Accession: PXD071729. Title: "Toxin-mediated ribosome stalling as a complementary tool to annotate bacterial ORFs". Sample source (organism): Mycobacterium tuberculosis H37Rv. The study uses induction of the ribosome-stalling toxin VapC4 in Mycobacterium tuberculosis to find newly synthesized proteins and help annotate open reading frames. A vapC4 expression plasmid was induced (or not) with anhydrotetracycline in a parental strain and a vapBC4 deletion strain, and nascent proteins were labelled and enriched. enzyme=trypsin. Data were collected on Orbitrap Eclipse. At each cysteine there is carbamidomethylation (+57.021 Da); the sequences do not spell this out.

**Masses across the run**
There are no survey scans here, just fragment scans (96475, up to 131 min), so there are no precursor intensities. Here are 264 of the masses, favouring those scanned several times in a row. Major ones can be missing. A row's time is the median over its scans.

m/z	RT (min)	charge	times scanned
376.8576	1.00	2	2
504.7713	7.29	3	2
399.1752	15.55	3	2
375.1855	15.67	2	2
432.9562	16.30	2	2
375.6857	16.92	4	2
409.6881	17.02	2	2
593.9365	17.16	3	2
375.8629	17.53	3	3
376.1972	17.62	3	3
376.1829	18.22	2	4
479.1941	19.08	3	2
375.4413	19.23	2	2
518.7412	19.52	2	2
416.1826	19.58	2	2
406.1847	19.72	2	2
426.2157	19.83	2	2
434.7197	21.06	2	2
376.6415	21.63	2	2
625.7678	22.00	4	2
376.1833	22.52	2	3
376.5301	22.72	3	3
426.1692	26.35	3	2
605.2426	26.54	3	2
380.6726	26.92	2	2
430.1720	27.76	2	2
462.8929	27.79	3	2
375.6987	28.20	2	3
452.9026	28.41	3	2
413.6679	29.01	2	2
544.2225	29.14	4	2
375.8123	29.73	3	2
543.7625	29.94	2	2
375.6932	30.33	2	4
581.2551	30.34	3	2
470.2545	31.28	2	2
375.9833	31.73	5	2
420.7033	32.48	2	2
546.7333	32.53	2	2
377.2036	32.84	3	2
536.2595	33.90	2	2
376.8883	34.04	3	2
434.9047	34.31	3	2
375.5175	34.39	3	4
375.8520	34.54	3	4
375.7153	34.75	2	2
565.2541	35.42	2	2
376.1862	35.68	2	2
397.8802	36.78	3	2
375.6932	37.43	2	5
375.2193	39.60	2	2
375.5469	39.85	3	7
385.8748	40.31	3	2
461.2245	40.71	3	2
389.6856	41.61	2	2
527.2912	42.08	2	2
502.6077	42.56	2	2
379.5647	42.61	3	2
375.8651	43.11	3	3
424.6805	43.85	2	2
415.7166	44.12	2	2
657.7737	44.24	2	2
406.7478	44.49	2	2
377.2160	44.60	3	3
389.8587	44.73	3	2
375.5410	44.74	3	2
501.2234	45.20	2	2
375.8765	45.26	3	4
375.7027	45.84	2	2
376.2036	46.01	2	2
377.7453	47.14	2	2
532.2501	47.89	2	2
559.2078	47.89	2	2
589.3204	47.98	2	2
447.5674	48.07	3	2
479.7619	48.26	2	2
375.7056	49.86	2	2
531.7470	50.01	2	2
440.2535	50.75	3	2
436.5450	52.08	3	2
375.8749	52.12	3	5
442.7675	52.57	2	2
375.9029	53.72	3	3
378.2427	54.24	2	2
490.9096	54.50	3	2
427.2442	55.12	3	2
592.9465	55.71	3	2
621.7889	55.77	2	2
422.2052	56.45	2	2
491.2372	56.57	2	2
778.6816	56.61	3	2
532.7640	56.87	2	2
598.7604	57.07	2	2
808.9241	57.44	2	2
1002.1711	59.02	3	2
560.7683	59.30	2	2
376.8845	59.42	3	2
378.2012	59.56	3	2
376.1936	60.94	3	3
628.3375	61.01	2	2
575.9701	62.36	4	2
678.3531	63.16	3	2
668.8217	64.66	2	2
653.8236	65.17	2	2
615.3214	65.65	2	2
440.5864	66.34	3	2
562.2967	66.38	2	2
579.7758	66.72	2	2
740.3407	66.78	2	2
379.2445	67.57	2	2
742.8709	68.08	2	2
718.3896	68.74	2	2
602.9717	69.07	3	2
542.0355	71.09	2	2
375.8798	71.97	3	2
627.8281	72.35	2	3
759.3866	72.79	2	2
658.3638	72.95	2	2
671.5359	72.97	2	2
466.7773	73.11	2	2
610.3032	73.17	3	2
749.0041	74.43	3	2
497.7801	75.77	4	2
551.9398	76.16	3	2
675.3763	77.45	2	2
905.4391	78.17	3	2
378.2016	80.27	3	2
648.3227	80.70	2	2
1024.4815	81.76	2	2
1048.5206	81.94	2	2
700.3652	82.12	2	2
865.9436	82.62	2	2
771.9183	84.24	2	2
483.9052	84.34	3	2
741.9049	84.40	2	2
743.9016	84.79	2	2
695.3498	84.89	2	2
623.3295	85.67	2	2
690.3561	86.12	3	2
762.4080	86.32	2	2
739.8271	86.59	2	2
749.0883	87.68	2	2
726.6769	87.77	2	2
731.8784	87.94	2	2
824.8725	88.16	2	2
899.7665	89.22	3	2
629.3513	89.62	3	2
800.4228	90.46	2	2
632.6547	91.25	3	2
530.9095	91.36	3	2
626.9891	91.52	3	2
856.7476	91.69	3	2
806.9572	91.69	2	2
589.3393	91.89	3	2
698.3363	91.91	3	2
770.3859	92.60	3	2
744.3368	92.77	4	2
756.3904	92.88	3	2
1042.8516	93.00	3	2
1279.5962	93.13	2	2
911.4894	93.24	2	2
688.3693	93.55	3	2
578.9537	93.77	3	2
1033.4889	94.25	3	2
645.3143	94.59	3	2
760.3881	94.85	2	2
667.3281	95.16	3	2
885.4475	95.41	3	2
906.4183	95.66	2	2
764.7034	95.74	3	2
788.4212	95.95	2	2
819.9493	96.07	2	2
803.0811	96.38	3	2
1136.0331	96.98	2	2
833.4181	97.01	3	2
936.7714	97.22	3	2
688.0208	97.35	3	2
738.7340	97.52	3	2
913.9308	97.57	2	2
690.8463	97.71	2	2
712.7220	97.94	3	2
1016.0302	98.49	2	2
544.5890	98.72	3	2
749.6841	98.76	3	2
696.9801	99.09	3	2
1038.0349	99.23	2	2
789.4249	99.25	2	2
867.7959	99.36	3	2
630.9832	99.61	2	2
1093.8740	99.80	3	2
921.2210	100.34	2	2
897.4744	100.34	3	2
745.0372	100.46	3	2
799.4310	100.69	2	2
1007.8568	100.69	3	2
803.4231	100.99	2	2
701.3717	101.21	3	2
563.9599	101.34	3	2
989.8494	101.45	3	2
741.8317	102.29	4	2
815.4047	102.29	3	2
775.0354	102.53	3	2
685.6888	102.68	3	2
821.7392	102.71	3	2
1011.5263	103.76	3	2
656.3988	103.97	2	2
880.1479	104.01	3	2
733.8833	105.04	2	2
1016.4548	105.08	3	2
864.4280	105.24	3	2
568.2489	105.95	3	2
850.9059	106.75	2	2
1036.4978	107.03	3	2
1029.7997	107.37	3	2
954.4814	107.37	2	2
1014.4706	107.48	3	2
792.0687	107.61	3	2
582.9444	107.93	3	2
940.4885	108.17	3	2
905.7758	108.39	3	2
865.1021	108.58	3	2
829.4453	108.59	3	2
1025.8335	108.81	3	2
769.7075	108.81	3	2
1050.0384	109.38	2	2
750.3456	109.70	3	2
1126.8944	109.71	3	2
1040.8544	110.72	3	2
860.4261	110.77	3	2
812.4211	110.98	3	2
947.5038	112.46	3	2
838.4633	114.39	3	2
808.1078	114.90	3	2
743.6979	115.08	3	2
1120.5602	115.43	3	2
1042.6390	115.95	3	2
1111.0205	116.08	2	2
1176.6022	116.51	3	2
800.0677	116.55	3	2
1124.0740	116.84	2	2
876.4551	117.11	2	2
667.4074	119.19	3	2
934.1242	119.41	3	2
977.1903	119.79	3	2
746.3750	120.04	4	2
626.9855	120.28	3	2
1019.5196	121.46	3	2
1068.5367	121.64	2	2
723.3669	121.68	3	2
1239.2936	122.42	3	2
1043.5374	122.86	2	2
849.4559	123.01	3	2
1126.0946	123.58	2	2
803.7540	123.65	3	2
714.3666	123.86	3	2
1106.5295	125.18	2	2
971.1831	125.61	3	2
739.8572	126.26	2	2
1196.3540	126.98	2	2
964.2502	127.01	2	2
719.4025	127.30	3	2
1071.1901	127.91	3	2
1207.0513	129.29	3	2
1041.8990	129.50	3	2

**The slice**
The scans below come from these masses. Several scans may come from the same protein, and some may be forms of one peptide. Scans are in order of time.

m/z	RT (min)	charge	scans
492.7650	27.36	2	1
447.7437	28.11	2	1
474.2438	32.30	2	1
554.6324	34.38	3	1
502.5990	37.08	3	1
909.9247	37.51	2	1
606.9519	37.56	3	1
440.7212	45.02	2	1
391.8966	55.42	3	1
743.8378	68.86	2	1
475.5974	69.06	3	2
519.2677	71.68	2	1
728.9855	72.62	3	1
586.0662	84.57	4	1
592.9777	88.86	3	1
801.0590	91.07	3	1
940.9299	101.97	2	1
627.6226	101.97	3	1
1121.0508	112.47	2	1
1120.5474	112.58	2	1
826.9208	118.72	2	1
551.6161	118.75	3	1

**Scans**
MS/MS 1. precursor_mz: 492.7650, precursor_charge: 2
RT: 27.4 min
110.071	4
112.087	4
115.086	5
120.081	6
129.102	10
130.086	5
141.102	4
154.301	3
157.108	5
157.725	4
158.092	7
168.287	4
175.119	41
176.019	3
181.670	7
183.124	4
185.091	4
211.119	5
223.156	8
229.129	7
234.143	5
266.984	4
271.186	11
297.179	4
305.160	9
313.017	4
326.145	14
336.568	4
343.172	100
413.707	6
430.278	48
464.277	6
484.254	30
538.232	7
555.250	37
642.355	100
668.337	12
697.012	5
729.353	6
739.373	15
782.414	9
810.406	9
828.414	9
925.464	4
Fragment matches:
175.119 y1 +R
430.278 y4 +LAA
642.355 y6 +PD
828.414 y8 +AD
343.172 b3 +RAD
555.250 b5 +PD
668.337 b6 +L
739.373 b7 +A
810.406 b8 +A
157.108 y1-H2O
158.092 y1-NH3
229.129 y2-NH3
211.119 b2-NH3
326.145 b3-NH3
782.414 a8
484.254 prec-NH3²⁺
112.087 imm(R-NH3)
Best hit: RADPDLAAR
Certainty: 0.99
Protein: Putative cytochrome P450 135B1 (cyp135B1, P9WPM9)

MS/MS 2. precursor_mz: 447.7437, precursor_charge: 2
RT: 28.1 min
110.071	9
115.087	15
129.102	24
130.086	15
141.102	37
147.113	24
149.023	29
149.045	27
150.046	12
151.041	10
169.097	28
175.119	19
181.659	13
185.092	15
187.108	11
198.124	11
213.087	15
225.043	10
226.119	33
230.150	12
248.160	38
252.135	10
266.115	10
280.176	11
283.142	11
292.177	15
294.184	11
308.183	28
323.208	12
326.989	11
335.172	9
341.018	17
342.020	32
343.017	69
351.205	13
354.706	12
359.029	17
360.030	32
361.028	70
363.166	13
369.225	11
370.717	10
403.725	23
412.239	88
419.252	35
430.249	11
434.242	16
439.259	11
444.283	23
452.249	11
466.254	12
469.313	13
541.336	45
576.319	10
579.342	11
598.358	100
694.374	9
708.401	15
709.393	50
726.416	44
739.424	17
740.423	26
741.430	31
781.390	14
Fragment matches:
175.119 y1 +R
466.254 y4 +GHP
579.342 y5 +L
694.374 y6 +D
781.390 y7 +S
110.071 imm(H)
Best hit: LSDLGHPR
Certainty: 0.90
Protein: Probable antibiotic-resistance protein (Rv2303c, Q50662)

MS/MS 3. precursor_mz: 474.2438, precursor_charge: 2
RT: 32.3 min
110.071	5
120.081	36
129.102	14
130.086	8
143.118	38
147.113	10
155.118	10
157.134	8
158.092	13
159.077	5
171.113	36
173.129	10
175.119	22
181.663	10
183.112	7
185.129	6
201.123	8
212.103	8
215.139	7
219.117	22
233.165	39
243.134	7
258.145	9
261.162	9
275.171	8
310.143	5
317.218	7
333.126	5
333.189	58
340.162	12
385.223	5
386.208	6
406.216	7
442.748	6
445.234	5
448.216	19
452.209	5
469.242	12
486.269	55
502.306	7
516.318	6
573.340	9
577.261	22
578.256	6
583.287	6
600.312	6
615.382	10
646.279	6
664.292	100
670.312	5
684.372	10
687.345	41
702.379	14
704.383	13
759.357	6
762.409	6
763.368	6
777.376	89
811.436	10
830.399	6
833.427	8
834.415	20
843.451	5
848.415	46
Fragment matches:
175.119 y1 +R
333.189 y3 +GT
448.216 y4 +D
577.261 y5 +E
664.292 y6 +S
777.376 y7 +L
848.415 y8 +A
171.113 b2 +VA
158.092 y1-NH3
646.279 y6-H2O
759.357 y7-H2O
830.399 y8-H2O
143.118 a2
157.134 internal AL-CO
159.077 internal GT
173.129 internal LS-CO
183.112 internal LS-H2O
185.129 internal AL
201.123 internal LS
Best hit: VALSEDGTR
Certainty: 0.99
Protein: Possible nitrogen fixation related protein (Rv1465, O53156)

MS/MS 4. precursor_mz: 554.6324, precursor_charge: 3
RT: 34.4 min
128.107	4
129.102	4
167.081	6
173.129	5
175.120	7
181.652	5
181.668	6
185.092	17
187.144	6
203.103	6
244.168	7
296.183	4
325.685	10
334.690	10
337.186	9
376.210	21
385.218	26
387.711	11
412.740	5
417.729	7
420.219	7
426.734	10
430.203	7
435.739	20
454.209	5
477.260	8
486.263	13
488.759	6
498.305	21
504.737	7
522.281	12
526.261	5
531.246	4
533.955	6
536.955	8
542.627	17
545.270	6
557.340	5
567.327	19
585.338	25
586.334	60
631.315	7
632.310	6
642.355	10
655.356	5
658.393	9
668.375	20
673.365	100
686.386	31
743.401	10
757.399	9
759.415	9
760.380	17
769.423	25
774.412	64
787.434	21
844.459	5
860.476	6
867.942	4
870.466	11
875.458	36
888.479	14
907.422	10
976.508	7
Fragment matches:
244.168 y2 +PK
586.334 y5 +GER
673.365 y6 +S
337.186 y6²⁺
774.412 y7 +T
387.711 y7²⁺
875.458 y8 +T
976.508 y9 +T
488.759 y9²⁺
385.218 b3 +RVE
498.305 b4 +L
585.338 b5 +S
686.386 b6 +T
787.434 b7 +T
888.479 b8 +T
129.102 y1-H2O
655.356 y6-H2O
567.327 b5-H2O
668.375 b6-H2O
334.690 b6-H2O²⁺
769.423 b7-H2O
870.466 b8-H2O
435.739 b8-H2O²⁺
486.263 b9-H2O²⁺
557.340 a5
658.393 a6
185.092 internal TT-H2O
203.103 internal TT
430.203 internal SGER
Best hit: RVELSTTTTSGERPK
Certainty: 0.99
Protein: Putative cytochrome P450 135B1 (cyp135B1, P9WPM9)

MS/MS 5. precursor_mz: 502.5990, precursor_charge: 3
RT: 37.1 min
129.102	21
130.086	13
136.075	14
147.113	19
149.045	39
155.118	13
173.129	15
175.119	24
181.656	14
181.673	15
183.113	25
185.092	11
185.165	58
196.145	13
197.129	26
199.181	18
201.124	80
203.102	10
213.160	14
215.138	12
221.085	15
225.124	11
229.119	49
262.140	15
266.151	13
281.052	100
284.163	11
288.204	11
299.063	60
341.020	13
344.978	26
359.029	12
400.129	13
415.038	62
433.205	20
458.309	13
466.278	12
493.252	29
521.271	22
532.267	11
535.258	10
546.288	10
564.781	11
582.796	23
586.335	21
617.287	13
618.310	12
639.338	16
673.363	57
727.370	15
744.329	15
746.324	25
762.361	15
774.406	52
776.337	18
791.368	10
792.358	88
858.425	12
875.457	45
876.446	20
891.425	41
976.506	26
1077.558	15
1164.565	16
Against scan 4, the neutral mass is about 156.10 Da lighter. The peaks in common include scan 4's y5, y6, y7, y8 and y9. Shifted by that mass: that scan's b3 to 229.119 (b2 here).
Fragment matches:
147.113 y1 +K
586.335 y5
673.363 y6 +S
774.406 y7 +T
875.457 y8 +T
976.506 y9 +T
1077.558 y10 +T
582.796 y11²⁺ +S
639.338 y12²⁺ +L
229.119 b2 +VE
129.102 y1-H2O
130.086 y1-NH3
858.425 y8-NH3
201.124 a2
Best hit: VELSTTTTSGERPK
Certainty: 0.99
Protein: Putative cytochrome P450 135B1 (cyp135B1, P9WPM9)

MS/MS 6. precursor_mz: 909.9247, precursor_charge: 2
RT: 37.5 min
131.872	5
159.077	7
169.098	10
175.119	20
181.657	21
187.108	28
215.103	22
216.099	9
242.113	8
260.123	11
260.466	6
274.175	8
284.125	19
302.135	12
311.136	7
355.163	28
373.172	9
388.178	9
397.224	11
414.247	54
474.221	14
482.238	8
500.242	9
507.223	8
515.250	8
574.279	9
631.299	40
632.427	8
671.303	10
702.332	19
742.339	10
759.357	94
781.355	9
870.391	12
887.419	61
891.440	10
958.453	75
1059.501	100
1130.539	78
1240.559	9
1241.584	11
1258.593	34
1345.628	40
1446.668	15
Fragment matches:
175.119 y1 +R
414.247 y4 +PAA
574.279 y5 +C
631.299 y6 +G
702.332 y7 +A
759.357 y8 +G
887.419 y9 +Q
958.453 y10 +A
1059.501 y11 +T
1130.539 y12 +A
1258.593 y13 +Q
1345.628 y14 +S
1446.668 y15 +T
215.103 b2 +DV
302.135 b3 +S
373.172 b4 +A
474.221 b5 +T
397.224 y4-NH3
870.391 y9-NH3
284.125 b3-H2O
355.163 b4-H2O
671.303 b7-H2O
742.339 b8-H2O
187.108 a2
159.077 internal SA
169.098 internal PA
216.099 internal SQ
242.113 internal SAT-H2O
260.123 internal SAT
Best hit: DVSATSQATAQGAGCPAAR
Certainty: 0.99
Protein: Putative cytochrome P450 135B1 (cyp135B1, P9WPM9)

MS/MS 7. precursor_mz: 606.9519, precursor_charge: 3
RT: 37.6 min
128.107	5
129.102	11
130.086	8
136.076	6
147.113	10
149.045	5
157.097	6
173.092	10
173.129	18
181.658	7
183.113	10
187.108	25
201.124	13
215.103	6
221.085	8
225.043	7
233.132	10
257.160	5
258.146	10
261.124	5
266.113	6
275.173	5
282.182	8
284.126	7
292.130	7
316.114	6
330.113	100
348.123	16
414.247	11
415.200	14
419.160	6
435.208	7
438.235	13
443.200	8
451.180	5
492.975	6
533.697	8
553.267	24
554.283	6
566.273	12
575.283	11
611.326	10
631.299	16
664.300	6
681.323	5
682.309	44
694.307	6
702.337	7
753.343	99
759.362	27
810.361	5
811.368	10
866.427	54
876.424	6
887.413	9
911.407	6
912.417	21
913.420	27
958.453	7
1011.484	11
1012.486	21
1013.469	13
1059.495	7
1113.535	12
Same neutral mass as scan 6, in a different charge state and at about the same time. The peaks in common include scan 6's b2, y4, y6, y7, y8, y9, y10 and y11.
Fragment matches:
414.247 y4
631.299 y6 +GC
702.337 y7 +A
759.362 y8 +G
887.413 y9 +Q
958.453 y10 +A
1059.495 y11 +T
215.103 b2 +DV
284.126 b3-H2O
187.108 a2
Best hit: DVSATSQATAQGAGCPAAR
Certainty: 0.90
Protein: Putative cytochrome P450 135B1 (cyp135B1, P9WPM9)
Probably co-isolated: EAM(ox)IAEDYQK (2+), giving y1 147.113, y2 275.173, b3 348.123, y3 438.235, y5 682.309, y6 753.343, y7 866.427, y8 1013.469

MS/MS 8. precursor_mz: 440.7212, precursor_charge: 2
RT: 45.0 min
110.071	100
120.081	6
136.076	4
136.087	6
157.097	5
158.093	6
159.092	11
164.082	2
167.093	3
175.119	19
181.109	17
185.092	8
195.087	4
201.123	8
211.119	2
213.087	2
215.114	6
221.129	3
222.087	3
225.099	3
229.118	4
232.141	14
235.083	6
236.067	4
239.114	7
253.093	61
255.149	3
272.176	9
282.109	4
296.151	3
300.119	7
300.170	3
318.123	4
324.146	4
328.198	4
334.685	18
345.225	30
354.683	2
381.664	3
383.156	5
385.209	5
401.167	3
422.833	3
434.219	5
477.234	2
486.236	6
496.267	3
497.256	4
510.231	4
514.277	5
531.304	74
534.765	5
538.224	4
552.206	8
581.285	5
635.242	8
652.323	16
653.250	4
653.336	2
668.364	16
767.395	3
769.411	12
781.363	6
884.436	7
Fragment matches:
175.119 y1 +R
434.219 y3 +VC
581.285 y4 +F
652.323 y5 +A
781.363 y6 +E
229.118 b2 +VE
158.093 y1-NH3
318.123 y2-NH3
201.123 a2
120.081 imm(F)
Best hit: VEAFVCR
Certainty: 0.90
Protein: Uncharacterized protein Rv0487 (Rv0487, P9WKU9)
Probably co-isolated: HDPSDTHWLGR (3+), giving y2 232.141, b2 253.093, y3 345.225, y4 531.304, b5 552.206, b6 653.250, y5 668.364, y6 769.411, y7 884.436

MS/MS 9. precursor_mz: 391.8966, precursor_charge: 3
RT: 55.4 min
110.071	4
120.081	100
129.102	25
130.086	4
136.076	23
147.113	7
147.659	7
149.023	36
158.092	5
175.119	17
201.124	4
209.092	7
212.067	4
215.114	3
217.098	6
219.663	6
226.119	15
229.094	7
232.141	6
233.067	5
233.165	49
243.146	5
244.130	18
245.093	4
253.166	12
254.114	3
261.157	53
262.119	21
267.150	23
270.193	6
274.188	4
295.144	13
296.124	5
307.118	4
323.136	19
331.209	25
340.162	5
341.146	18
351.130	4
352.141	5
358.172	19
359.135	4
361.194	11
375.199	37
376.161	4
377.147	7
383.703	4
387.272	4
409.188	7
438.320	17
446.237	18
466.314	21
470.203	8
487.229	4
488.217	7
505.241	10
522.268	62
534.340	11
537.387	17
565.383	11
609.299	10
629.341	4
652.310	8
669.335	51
Fragment matches:
175.119 y1 +R
232.141 y2 +G
331.209 y3 +V
446.237 y4 +D
609.299 y5 +Y
270.193 b2 +IR
466.314 b4 +PV
565.383 b5 +V
158.092 y1-NH3
215.114 y2-NH3
253.166 b2-NH3
274.188 b5-H2O²⁺
438.320 a4
537.387 a5
136.076 imm(Y)
Best hit: IRPVVYDVGR
Certainty: 0.99
Protein: Putative cytochrome P450 135B1 (cyp135B1, P9WPM9)

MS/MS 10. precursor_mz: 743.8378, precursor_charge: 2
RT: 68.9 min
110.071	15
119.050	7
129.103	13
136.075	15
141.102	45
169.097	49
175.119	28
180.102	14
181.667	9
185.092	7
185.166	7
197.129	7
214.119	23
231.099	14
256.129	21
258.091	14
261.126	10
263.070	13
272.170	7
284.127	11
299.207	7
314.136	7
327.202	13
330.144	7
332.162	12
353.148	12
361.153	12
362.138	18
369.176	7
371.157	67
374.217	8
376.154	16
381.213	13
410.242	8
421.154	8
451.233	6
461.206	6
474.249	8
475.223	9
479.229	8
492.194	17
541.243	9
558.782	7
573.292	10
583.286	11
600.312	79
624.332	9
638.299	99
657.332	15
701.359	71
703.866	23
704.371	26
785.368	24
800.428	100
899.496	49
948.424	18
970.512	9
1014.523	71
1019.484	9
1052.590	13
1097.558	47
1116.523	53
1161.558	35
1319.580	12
Fragment matches:
381.213 y3 +YAK
541.243 y4 +C
638.299 y5 +P
785.368 y6 +F
948.424 y7 +Y
1019.484 y8 +A
1116.523 y9 +P
169.097 b2 +PA
256.129 b3 +S
371.157 b4 +D
129.103 y1-H2O
353.148 b4-H2O
141.102 a2
284.127 internal DPA
332.162 internal PAY
421.154 internal PCY
479.229 internal PAYF
492.194 internal PCYA
136.075 imm(Y)
Best hit: PASDPAYFPCYAK
Certainty: 0.99
Protein: Probable antibiotic-resistance protein (Rv2303c, Q50662)

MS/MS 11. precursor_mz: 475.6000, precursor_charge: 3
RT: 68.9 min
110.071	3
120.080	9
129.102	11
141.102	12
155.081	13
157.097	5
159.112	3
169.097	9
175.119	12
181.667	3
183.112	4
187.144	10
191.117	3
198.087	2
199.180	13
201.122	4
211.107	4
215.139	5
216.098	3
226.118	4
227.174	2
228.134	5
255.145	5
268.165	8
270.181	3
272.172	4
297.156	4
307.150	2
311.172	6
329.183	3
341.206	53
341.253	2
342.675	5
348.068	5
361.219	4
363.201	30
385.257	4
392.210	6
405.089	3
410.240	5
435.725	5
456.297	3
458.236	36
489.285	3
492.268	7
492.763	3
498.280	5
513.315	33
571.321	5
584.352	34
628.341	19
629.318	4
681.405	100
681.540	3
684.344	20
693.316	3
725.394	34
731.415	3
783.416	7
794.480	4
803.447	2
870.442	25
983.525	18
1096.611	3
Fragment matches:
175.119 y1 +R
361.219 y3 +SV
498.280 y4 +H
684.344 y6 +GE
342.675 y6²⁺
783.416 y7 +V
392.210 y7²⁺
870.442 y8 +S
435.725 y8²⁺
983.525 y9 +L
492.268 y9²⁺
1096.611 y10 +I
228.134 b2 +IN
329.183 b3 +T
211.107 b2-NH3
311.172 b3-H2O
110.071 imm(H)
Best hit: INTILSVGEHSVR
Certainty: 0.99
Protein: Uncharacterized protein Rv0487 (Rv0487, P9WKU9)
Probably co-isolated: GVIPAGALPR (2+), giving b2 157.097, b3 270.181, y2 272.172, y3 385.257, y5 513.315, y6 584.352, y7 681.405

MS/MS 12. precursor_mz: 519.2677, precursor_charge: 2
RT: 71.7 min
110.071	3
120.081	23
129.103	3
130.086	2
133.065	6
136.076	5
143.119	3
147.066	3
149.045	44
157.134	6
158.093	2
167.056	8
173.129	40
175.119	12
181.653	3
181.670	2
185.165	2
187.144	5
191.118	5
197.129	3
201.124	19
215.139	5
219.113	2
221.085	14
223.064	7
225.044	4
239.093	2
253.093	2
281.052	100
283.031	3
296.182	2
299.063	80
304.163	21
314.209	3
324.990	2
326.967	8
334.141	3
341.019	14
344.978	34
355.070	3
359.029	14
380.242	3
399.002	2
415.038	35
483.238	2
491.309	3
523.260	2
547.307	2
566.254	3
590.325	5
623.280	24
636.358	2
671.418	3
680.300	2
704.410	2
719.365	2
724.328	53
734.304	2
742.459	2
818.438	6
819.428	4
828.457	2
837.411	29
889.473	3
Fragment matches:
175.119 y1 +R
304.163 y2 +E
566.254 y4 +FD
623.280 y5 +G
724.328 y6 +T
837.411 y7 +I
201.124 b2 +SL
314.209 b3 +I
158.093 y1-NH3
173.129 a2
120.081 imm(F)
Best hit: SLITGFDER
Certainty: 0.99
Protein: Probable antibiotic-resistance protein (Rv2303c, Q50662)

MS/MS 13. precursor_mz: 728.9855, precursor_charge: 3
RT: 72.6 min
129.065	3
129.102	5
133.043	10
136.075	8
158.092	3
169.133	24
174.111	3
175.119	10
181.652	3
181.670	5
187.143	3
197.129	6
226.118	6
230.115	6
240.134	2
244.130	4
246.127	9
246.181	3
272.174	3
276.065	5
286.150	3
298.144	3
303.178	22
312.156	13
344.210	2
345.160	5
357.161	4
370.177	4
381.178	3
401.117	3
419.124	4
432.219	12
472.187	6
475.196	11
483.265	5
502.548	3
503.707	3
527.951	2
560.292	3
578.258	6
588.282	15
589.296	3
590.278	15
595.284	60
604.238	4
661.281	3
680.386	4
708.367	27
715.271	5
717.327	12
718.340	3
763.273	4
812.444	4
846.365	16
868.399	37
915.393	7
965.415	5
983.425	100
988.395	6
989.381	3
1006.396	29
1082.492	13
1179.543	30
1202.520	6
Fragment matches:
175.119 y1 +R
303.178 y3 +GA
432.219 y4 +E
595.284 y5 +Y
298.144 y5²⁺
708.367 y6 +I
868.399 y7 +C
983.425 y8 +D
1082.492 y9 +V
1179.543 y10 +P
590.278 y10²⁺
244.130 b2 +DK
475.196 b4 +AC
588.282 b5 +I
717.327 b6 +E
846.365 b7 +E
1006.396 b8 +C
503.707 b8²⁺
1202.520 b10 +PV
158.092 y1-NH3
286.150 y3-NH3
578.258 y5-NH3
965.415 y8-H2O
661.281 y11-H2O²⁺
226.118 b2-H2O
988.395 b8-H2O
989.381 b8-NH3
129.065 internal GA
169.133 internal PV-CO
197.129 internal PV
276.065 internal DC
312.156 internal PVD
345.160 internal ACI
357.161 internal CPV
419.124 internal EEC
472.187 internal CPVD
133.043 imm(C(cam))
136.075 imm(Y)
Best hit: DKACIEECPVDCIYEGAR
Certainty: 0.98
Protein: Ferredoxin (fdxC, O50433)

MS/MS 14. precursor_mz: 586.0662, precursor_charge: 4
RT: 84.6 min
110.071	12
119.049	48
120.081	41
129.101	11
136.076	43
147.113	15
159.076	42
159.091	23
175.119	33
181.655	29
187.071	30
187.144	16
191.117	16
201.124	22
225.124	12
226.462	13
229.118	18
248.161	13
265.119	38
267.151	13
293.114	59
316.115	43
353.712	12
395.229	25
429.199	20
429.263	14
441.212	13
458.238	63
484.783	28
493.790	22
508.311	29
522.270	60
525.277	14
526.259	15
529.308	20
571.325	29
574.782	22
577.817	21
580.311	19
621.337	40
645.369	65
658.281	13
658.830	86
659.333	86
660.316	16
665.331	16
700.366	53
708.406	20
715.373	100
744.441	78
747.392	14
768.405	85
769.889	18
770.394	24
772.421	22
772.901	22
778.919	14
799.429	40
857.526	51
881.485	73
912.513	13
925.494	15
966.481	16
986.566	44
Fragment matches:
175.119 y1 +R
458.238 y4 +PGE
571.325 y5 +L
700.366 y6 +E
799.429 y7 +V
912.513 y8 +I
526.259 b10²⁺
574.782 b11²⁺ +P
658.830 b13²⁺ +PA
715.373 b14²⁺ +L
441.212 y4-NH3
110.071 imm(H)
136.076 imm(Y)
659.333 b13²⁺+i
Best hit: YSQHPRPGGAPPALIVELPGER
Certainty: 0.90
Protein: Uncharacterized protein Rv0487 (Rv0487, P9WKU9)

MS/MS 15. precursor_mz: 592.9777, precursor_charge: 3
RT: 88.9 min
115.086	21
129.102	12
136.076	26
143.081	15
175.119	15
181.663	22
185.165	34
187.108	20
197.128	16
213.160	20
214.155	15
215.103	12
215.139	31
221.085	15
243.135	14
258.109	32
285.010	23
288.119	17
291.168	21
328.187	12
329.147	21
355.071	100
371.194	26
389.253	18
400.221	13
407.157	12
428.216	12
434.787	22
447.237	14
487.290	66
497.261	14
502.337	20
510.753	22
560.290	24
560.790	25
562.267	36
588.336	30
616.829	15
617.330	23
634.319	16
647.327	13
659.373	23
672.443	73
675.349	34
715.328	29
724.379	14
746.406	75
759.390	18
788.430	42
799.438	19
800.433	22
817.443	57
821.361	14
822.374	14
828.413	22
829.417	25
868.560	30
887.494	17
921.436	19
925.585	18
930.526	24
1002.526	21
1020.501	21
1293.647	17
Fragment matches:
447.237 y3 +HYK
562.267 y4 +D
675.349 y5 +L
788.430 y6 +I
887.494 y7 +V
1002.526 y8 +D
1293.647 y10 +YQ
243.135 b2 +LE
371.194 b3 +Q
129.102 y1-H2O
759.390 y12-NH3²⁺
215.139 a2
136.076 imm(Y)
Best hit: LEQIYQDVILDHYK
Certainty: 0.99
Protein: Possible nitrogen fixation related protein (Rv1465, O53156)
Probably co-isolated: AM(ox)M(ox)LVDAGVDVLVVDTAHAHNR (4+), giving y1 175.119, y4 497.261, y5 634.319, y8 921.436, y9 1020.501

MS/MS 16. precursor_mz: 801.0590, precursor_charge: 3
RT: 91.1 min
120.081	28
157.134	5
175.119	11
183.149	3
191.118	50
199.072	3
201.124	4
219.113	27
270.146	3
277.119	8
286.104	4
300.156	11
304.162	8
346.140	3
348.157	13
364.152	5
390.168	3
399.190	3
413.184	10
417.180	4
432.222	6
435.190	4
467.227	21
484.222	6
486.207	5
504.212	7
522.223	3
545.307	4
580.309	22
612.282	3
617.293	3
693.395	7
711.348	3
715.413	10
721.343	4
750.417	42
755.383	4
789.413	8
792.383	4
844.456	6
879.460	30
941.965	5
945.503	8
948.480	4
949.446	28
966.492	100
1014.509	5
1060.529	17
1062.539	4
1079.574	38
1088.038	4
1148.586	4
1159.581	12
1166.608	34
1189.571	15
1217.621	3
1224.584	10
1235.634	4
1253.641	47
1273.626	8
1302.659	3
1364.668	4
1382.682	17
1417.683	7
Fragment matches:
175.119 y1 +R
789.413 y7
949.446 y8 +C
1062.539 y9 +I
1159.581 y10 +P
1273.626 y11 +N
755.383 y13²⁺ +HV
1014.509 y18²⁺
1088.038 y19²⁺ +F
941.965 y16-NH3²⁺
413.184 b4-H2O
484.222 b5-H2O
612.282 b6-H2O
711.348 b7-H2O
1224.584 b11-H2O
120.081 imm(F)
Best hit: EPFGAQVYHVNPICGDEVTLR
Certainty: 0.90
Protein: Possible nitrogen fixation related protein (Rv1465, O53156)
Probably co-isolated: AFESSLSEGLLYER (2+), giving b2 219.113, y2 304.162, b3 348.157, b4 435.190, y3 467.227, b5 522.223, y4 580.309, y5 693.395, y6 750.417, y7 879.460, y8 966.492, y9 1079.574, y10 1166.608, y11 1253.641, y12 1382.682

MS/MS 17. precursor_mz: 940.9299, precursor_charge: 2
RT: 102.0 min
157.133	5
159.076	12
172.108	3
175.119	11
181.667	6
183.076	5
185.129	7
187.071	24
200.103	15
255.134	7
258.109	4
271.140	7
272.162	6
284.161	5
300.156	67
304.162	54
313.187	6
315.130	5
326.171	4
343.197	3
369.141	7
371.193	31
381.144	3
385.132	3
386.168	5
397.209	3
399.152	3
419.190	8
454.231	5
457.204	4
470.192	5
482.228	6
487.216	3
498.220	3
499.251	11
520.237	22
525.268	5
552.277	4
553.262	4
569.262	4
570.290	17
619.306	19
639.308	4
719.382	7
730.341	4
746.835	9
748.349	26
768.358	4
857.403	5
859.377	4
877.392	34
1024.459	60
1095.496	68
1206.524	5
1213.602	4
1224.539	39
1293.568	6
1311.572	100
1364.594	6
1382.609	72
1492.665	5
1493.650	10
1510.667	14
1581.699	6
Fragment matches:
175.119 y1 +R
304.162 y2 +E
419.190 y3 +D
520.237 y4 +T
619.306 y5 +V
748.349 y6 +E
877.392 y7 +E
1024.459 y8 +F
1095.496 y9 +A
1224.539 y10 +E
1311.572 y11 +S
1382.609 y12 +A
1510.667 y13 +Q
1581.699 y14 +A
187.071 b2 +DA
300.156 b3 +L
371.193 b4 +A
499.251 b5 +Q
570.290 b6 +A
857.403 b9 +SEA
730.341 y6-H2O
859.377 y7-H2O
1206.524 y10-H2O
1293.568 y11-H2O
1364.594 y12-H2O
1492.665 y13-H2O
1493.650 y13-NH3
746.835 y13-H2O²⁺
482.228 b5-NH3
552.277 b6-H2O
553.262 b6-NH3
639.308 b7-H2O
768.358 b8-H2O
159.076 a2
272.162 a3
343.197 a4
157.133 internal AL-CO
172.108 internal AQ-CO
185.129 internal AL
200.103 internal AQ
271.140 internal AQA
313.187 internal LAQ
Best hit: DALAQASEAFEEVTDER
Certainty: 0.99
Protein: Possible nitrogen fixation related protein (Rv1465, O53156)

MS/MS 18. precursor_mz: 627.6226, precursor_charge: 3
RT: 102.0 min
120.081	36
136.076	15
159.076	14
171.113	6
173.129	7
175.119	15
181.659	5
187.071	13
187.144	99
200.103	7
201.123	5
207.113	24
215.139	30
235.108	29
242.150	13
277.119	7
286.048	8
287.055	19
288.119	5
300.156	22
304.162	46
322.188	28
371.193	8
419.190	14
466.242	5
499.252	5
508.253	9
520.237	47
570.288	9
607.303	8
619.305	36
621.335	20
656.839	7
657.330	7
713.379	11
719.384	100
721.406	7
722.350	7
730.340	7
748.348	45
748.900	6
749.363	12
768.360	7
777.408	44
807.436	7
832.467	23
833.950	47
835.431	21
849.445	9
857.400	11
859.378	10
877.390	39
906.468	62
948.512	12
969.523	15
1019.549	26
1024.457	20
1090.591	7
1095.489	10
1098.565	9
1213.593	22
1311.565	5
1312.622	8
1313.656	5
The same neutral mass as scan 17, at another charge and at about the same time. Shared peaks include that scan's y3, y4, y5, y6, y7, y8, y9 and y11.
Fragment matches:
175.119 y1 +R
304.162 y2 +E
419.190 y3 +D
520.237 y4 +T
619.305 y5 +V
748.348 y6 +E
877.390 y7 +E
1024.457 y8 +F
1095.489 y9 +A
1311.565 y11 +SE
187.071 b2 +DA
300.156 b3 +L
371.193 b4 +A
499.252 b5 +Q
570.288 b6 +A
857.400 b9 +SEA
730.340 y6-H2O
859.378 y7-H2O
768.360 b8-H2O
159.076 a2
288.119 internal ASE
120.081 imm(F)
Best hit: DALAQASEAFEEVTDER
Certainty: 0.99
Protein: Possible nitrogen fixation related protein (Rv1465, O53156)
Probably co-isolated: YAIGEVLADFR (2+), giving b2 235.108, y2 322.188, y4 508.253, y5 621.335, y7 849.445, y8 906.468, y9 1019.549, y10 1090.591

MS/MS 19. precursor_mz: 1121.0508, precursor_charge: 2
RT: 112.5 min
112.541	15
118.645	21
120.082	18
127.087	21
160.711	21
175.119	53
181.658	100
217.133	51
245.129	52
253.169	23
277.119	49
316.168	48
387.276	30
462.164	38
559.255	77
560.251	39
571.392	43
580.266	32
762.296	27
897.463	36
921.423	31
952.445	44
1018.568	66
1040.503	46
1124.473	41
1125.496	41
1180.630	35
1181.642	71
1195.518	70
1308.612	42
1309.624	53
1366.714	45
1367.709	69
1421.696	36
Fragment matches:
175.119 y1 +R
580.266 y4 +EFE
952.445 y8
1124.473 y10 +GD
1195.518 y11 +A
1308.612 y12 +L
1421.696 y13 +I
316.168 internal PFA
120.082 imm(F)
1309.624 y12+i
Best hit: FLPFAGADILAGDSAVDEFER via the M+1 peak
Certainty: 0.90
Protein: Probable antibiotic-resistance protein (Rv2303c, Q50662)

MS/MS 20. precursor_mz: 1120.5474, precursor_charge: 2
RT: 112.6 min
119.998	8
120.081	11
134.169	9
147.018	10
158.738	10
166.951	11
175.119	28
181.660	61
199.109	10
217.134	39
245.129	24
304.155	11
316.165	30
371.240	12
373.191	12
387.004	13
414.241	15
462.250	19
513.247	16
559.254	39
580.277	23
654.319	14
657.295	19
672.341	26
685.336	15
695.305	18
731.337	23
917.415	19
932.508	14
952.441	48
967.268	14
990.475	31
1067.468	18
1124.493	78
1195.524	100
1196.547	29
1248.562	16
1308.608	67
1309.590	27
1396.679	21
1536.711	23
Fragment matches:
175.119 y1 +R
580.277 y4 +EFE
695.305 y5 +D
952.441 y8 +SAV
1067.468 y9 +D
1124.493 y10 +G
1195.524 y11 +A
1308.608 y12 +L
1536.711 y14 +DI
990.475 y19²⁺
217.134 internal PF-CO
245.129 internal PF
316.165 internal PFA
373.191 internal PFAG
559.254 internal PFAGAD
120.081 imm(F)
Best hit: FLPFAGADILAGDSAVDEFER
Certainty: 0.99
Protein: Probable antibiotic-resistance protein (Rv2303c, Q50662)

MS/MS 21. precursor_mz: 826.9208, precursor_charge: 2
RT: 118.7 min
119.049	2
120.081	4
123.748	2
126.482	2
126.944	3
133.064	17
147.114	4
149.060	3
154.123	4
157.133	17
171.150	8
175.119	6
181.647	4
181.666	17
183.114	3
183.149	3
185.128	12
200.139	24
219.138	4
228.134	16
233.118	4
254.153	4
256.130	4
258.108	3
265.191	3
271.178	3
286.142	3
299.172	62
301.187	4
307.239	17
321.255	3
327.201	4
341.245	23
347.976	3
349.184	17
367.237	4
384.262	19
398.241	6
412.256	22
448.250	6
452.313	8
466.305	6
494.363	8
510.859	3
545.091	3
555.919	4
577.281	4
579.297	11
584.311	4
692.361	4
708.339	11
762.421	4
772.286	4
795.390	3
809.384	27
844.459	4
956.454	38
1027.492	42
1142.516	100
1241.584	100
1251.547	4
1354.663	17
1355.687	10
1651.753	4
Fragment matches:
175.119 y1 +R
349.184 y3 +SS
448.250 y4 +V
579.297 y5 +M
708.339 y6 +E
809.384 y7 +T
956.454 y8 +F
1027.492 y9 +A
1142.516 y10 +D
1241.584 y11 +V
1354.663 y12 +I
185.128 b2 +AL
299.172 b3 +N
412.256 b4 +I
844.459 b8
157.133 a2
271.178 a3
384.262 a4
200.139 internal LN-CO
228.134 internal LN
286.142 internal VDA
327.201 internal NIV
120.081 imm(F)
Best hit: ALNIVDAFTEMVSSR
Certainty: 0.99
Protein: Possible nitrogen fixation related protein (Rv1465, O53156)

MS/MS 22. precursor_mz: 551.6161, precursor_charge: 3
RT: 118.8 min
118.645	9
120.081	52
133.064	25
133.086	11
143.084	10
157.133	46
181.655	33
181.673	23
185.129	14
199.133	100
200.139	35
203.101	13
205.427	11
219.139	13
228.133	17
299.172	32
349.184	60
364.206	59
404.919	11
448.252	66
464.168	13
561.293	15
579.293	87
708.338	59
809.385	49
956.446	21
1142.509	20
The same neutral mass as scan 21, in a different charge state and at about the same time. The peaks in common include scan 21's b3, y3, y4, y5, y6, y7, y8 and y10.
Fragment matches:
349.184 y3 +SSR
448.252 y4 +V
579.293 y5 +M
708.338 y6 +E
809.385 y7 +T
956.446 y8 +F
1142.509 y10 +DA
185.129 b2 +AL
299.172 b3 +N
157.133 a2
200.139 internal LN-CO
228.133 internal LN
120.081 imm(F)
Best hit: ALNIVDAFTEMVSSR
Certainty: 0.99
Protein: Possible nitrogen fixation related protein (Rv1465, O53156)

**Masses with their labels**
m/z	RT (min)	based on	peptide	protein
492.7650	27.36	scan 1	RADPDLAAR	cyp135B1
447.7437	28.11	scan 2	LSDLGHPR	Probable antibiotic-resistance protein (Q50662)
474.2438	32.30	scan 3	VALSEDGTR	Possible nitrogen fixation related protein (O53156)
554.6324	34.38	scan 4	RVELSTTTTSGERPK	cyp135B1
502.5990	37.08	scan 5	VELSTTTTSGERPK	cyp135B1
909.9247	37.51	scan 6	DVSATSQATAQGAGCPAAR	cyp135B1
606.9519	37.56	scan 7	DVSATSQATAQGAGCPAAR	cyp135B1
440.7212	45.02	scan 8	VEAFVCR	Rv0487
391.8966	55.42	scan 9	IRPVVYDVGR	cyp135B1
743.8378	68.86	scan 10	PASDPAYFPCYAK	Probable antibiotic-resistance protein (Q50662)
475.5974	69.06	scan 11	INTILSVGEHSVR	Rv0487
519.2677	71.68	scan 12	SLITGFDER	Probable antibiotic-resistance protein (Q50662)
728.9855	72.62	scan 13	DKACIEECPVDCIYEGAR	fdxC
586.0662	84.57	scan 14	YSQHPRPGGAPPALIVELPGER	Rv0487
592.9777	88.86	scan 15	LEQIYQDVILDHYK	Possible nitrogen fixation related protein (O53156)
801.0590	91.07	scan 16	EPFGAQVYHVNPICGDEVTLR	Possible nitrogen fixation related protein (O53156)
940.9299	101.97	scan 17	DALAQASEAFEEVTDER	Possible nitrogen fixation related protein (O53156)
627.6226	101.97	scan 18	DALAQASEAFEEVTDER	Possible nitrogen fixation related protein (O53156)
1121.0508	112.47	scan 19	FLPFAGADILAGDSAVDEFER via the M+1 peak	Probable antibiotic-resistance protein (Q50662)
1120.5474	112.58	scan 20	FLPFAGADILAGDSAVDEFER	Probable antibiotic-resistance protein (Q50662)
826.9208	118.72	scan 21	ALNIVDAFTEMVSSR	Possible nitrogen fixation related protein (O53156)
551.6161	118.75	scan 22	ALNIVDAFTEMVSSR	Possible nitrogen fixation related protein (O53156)

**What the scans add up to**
- Scans 1, 4, 5, 6, 7 and 9: 5 peptides of Putative cytochrome P450 135B1 (cyp135B1, P9WPM9). These scans cover residues 220-228, 315-324, 408-422 and 443-461 of its 472 residues.
- Scans 2, 10, 12, 19 and 20: 4 peptides of Probable antibiotic-resistance protein (Rv2303c, Q50662). These scans cover residues 78-86, 110-130, 150-162 and 183-190 of its 307 residues.
- Scans 3, 15, 16, 17, 18, 21 and 22: 5 peptides of Possible nitrogen fixation related protein (Rv1465, O53156). These scans cover residues 5-18, 27-56, 89-103 and 141-157 of its 162 residues.
- Scans 8, 11 and 14: 3 peptides of Uncharacterized protein Rv0487 (Rv0487, P9WKU9). These scans cover residues 23-44 and 48-67 of its 183 residues.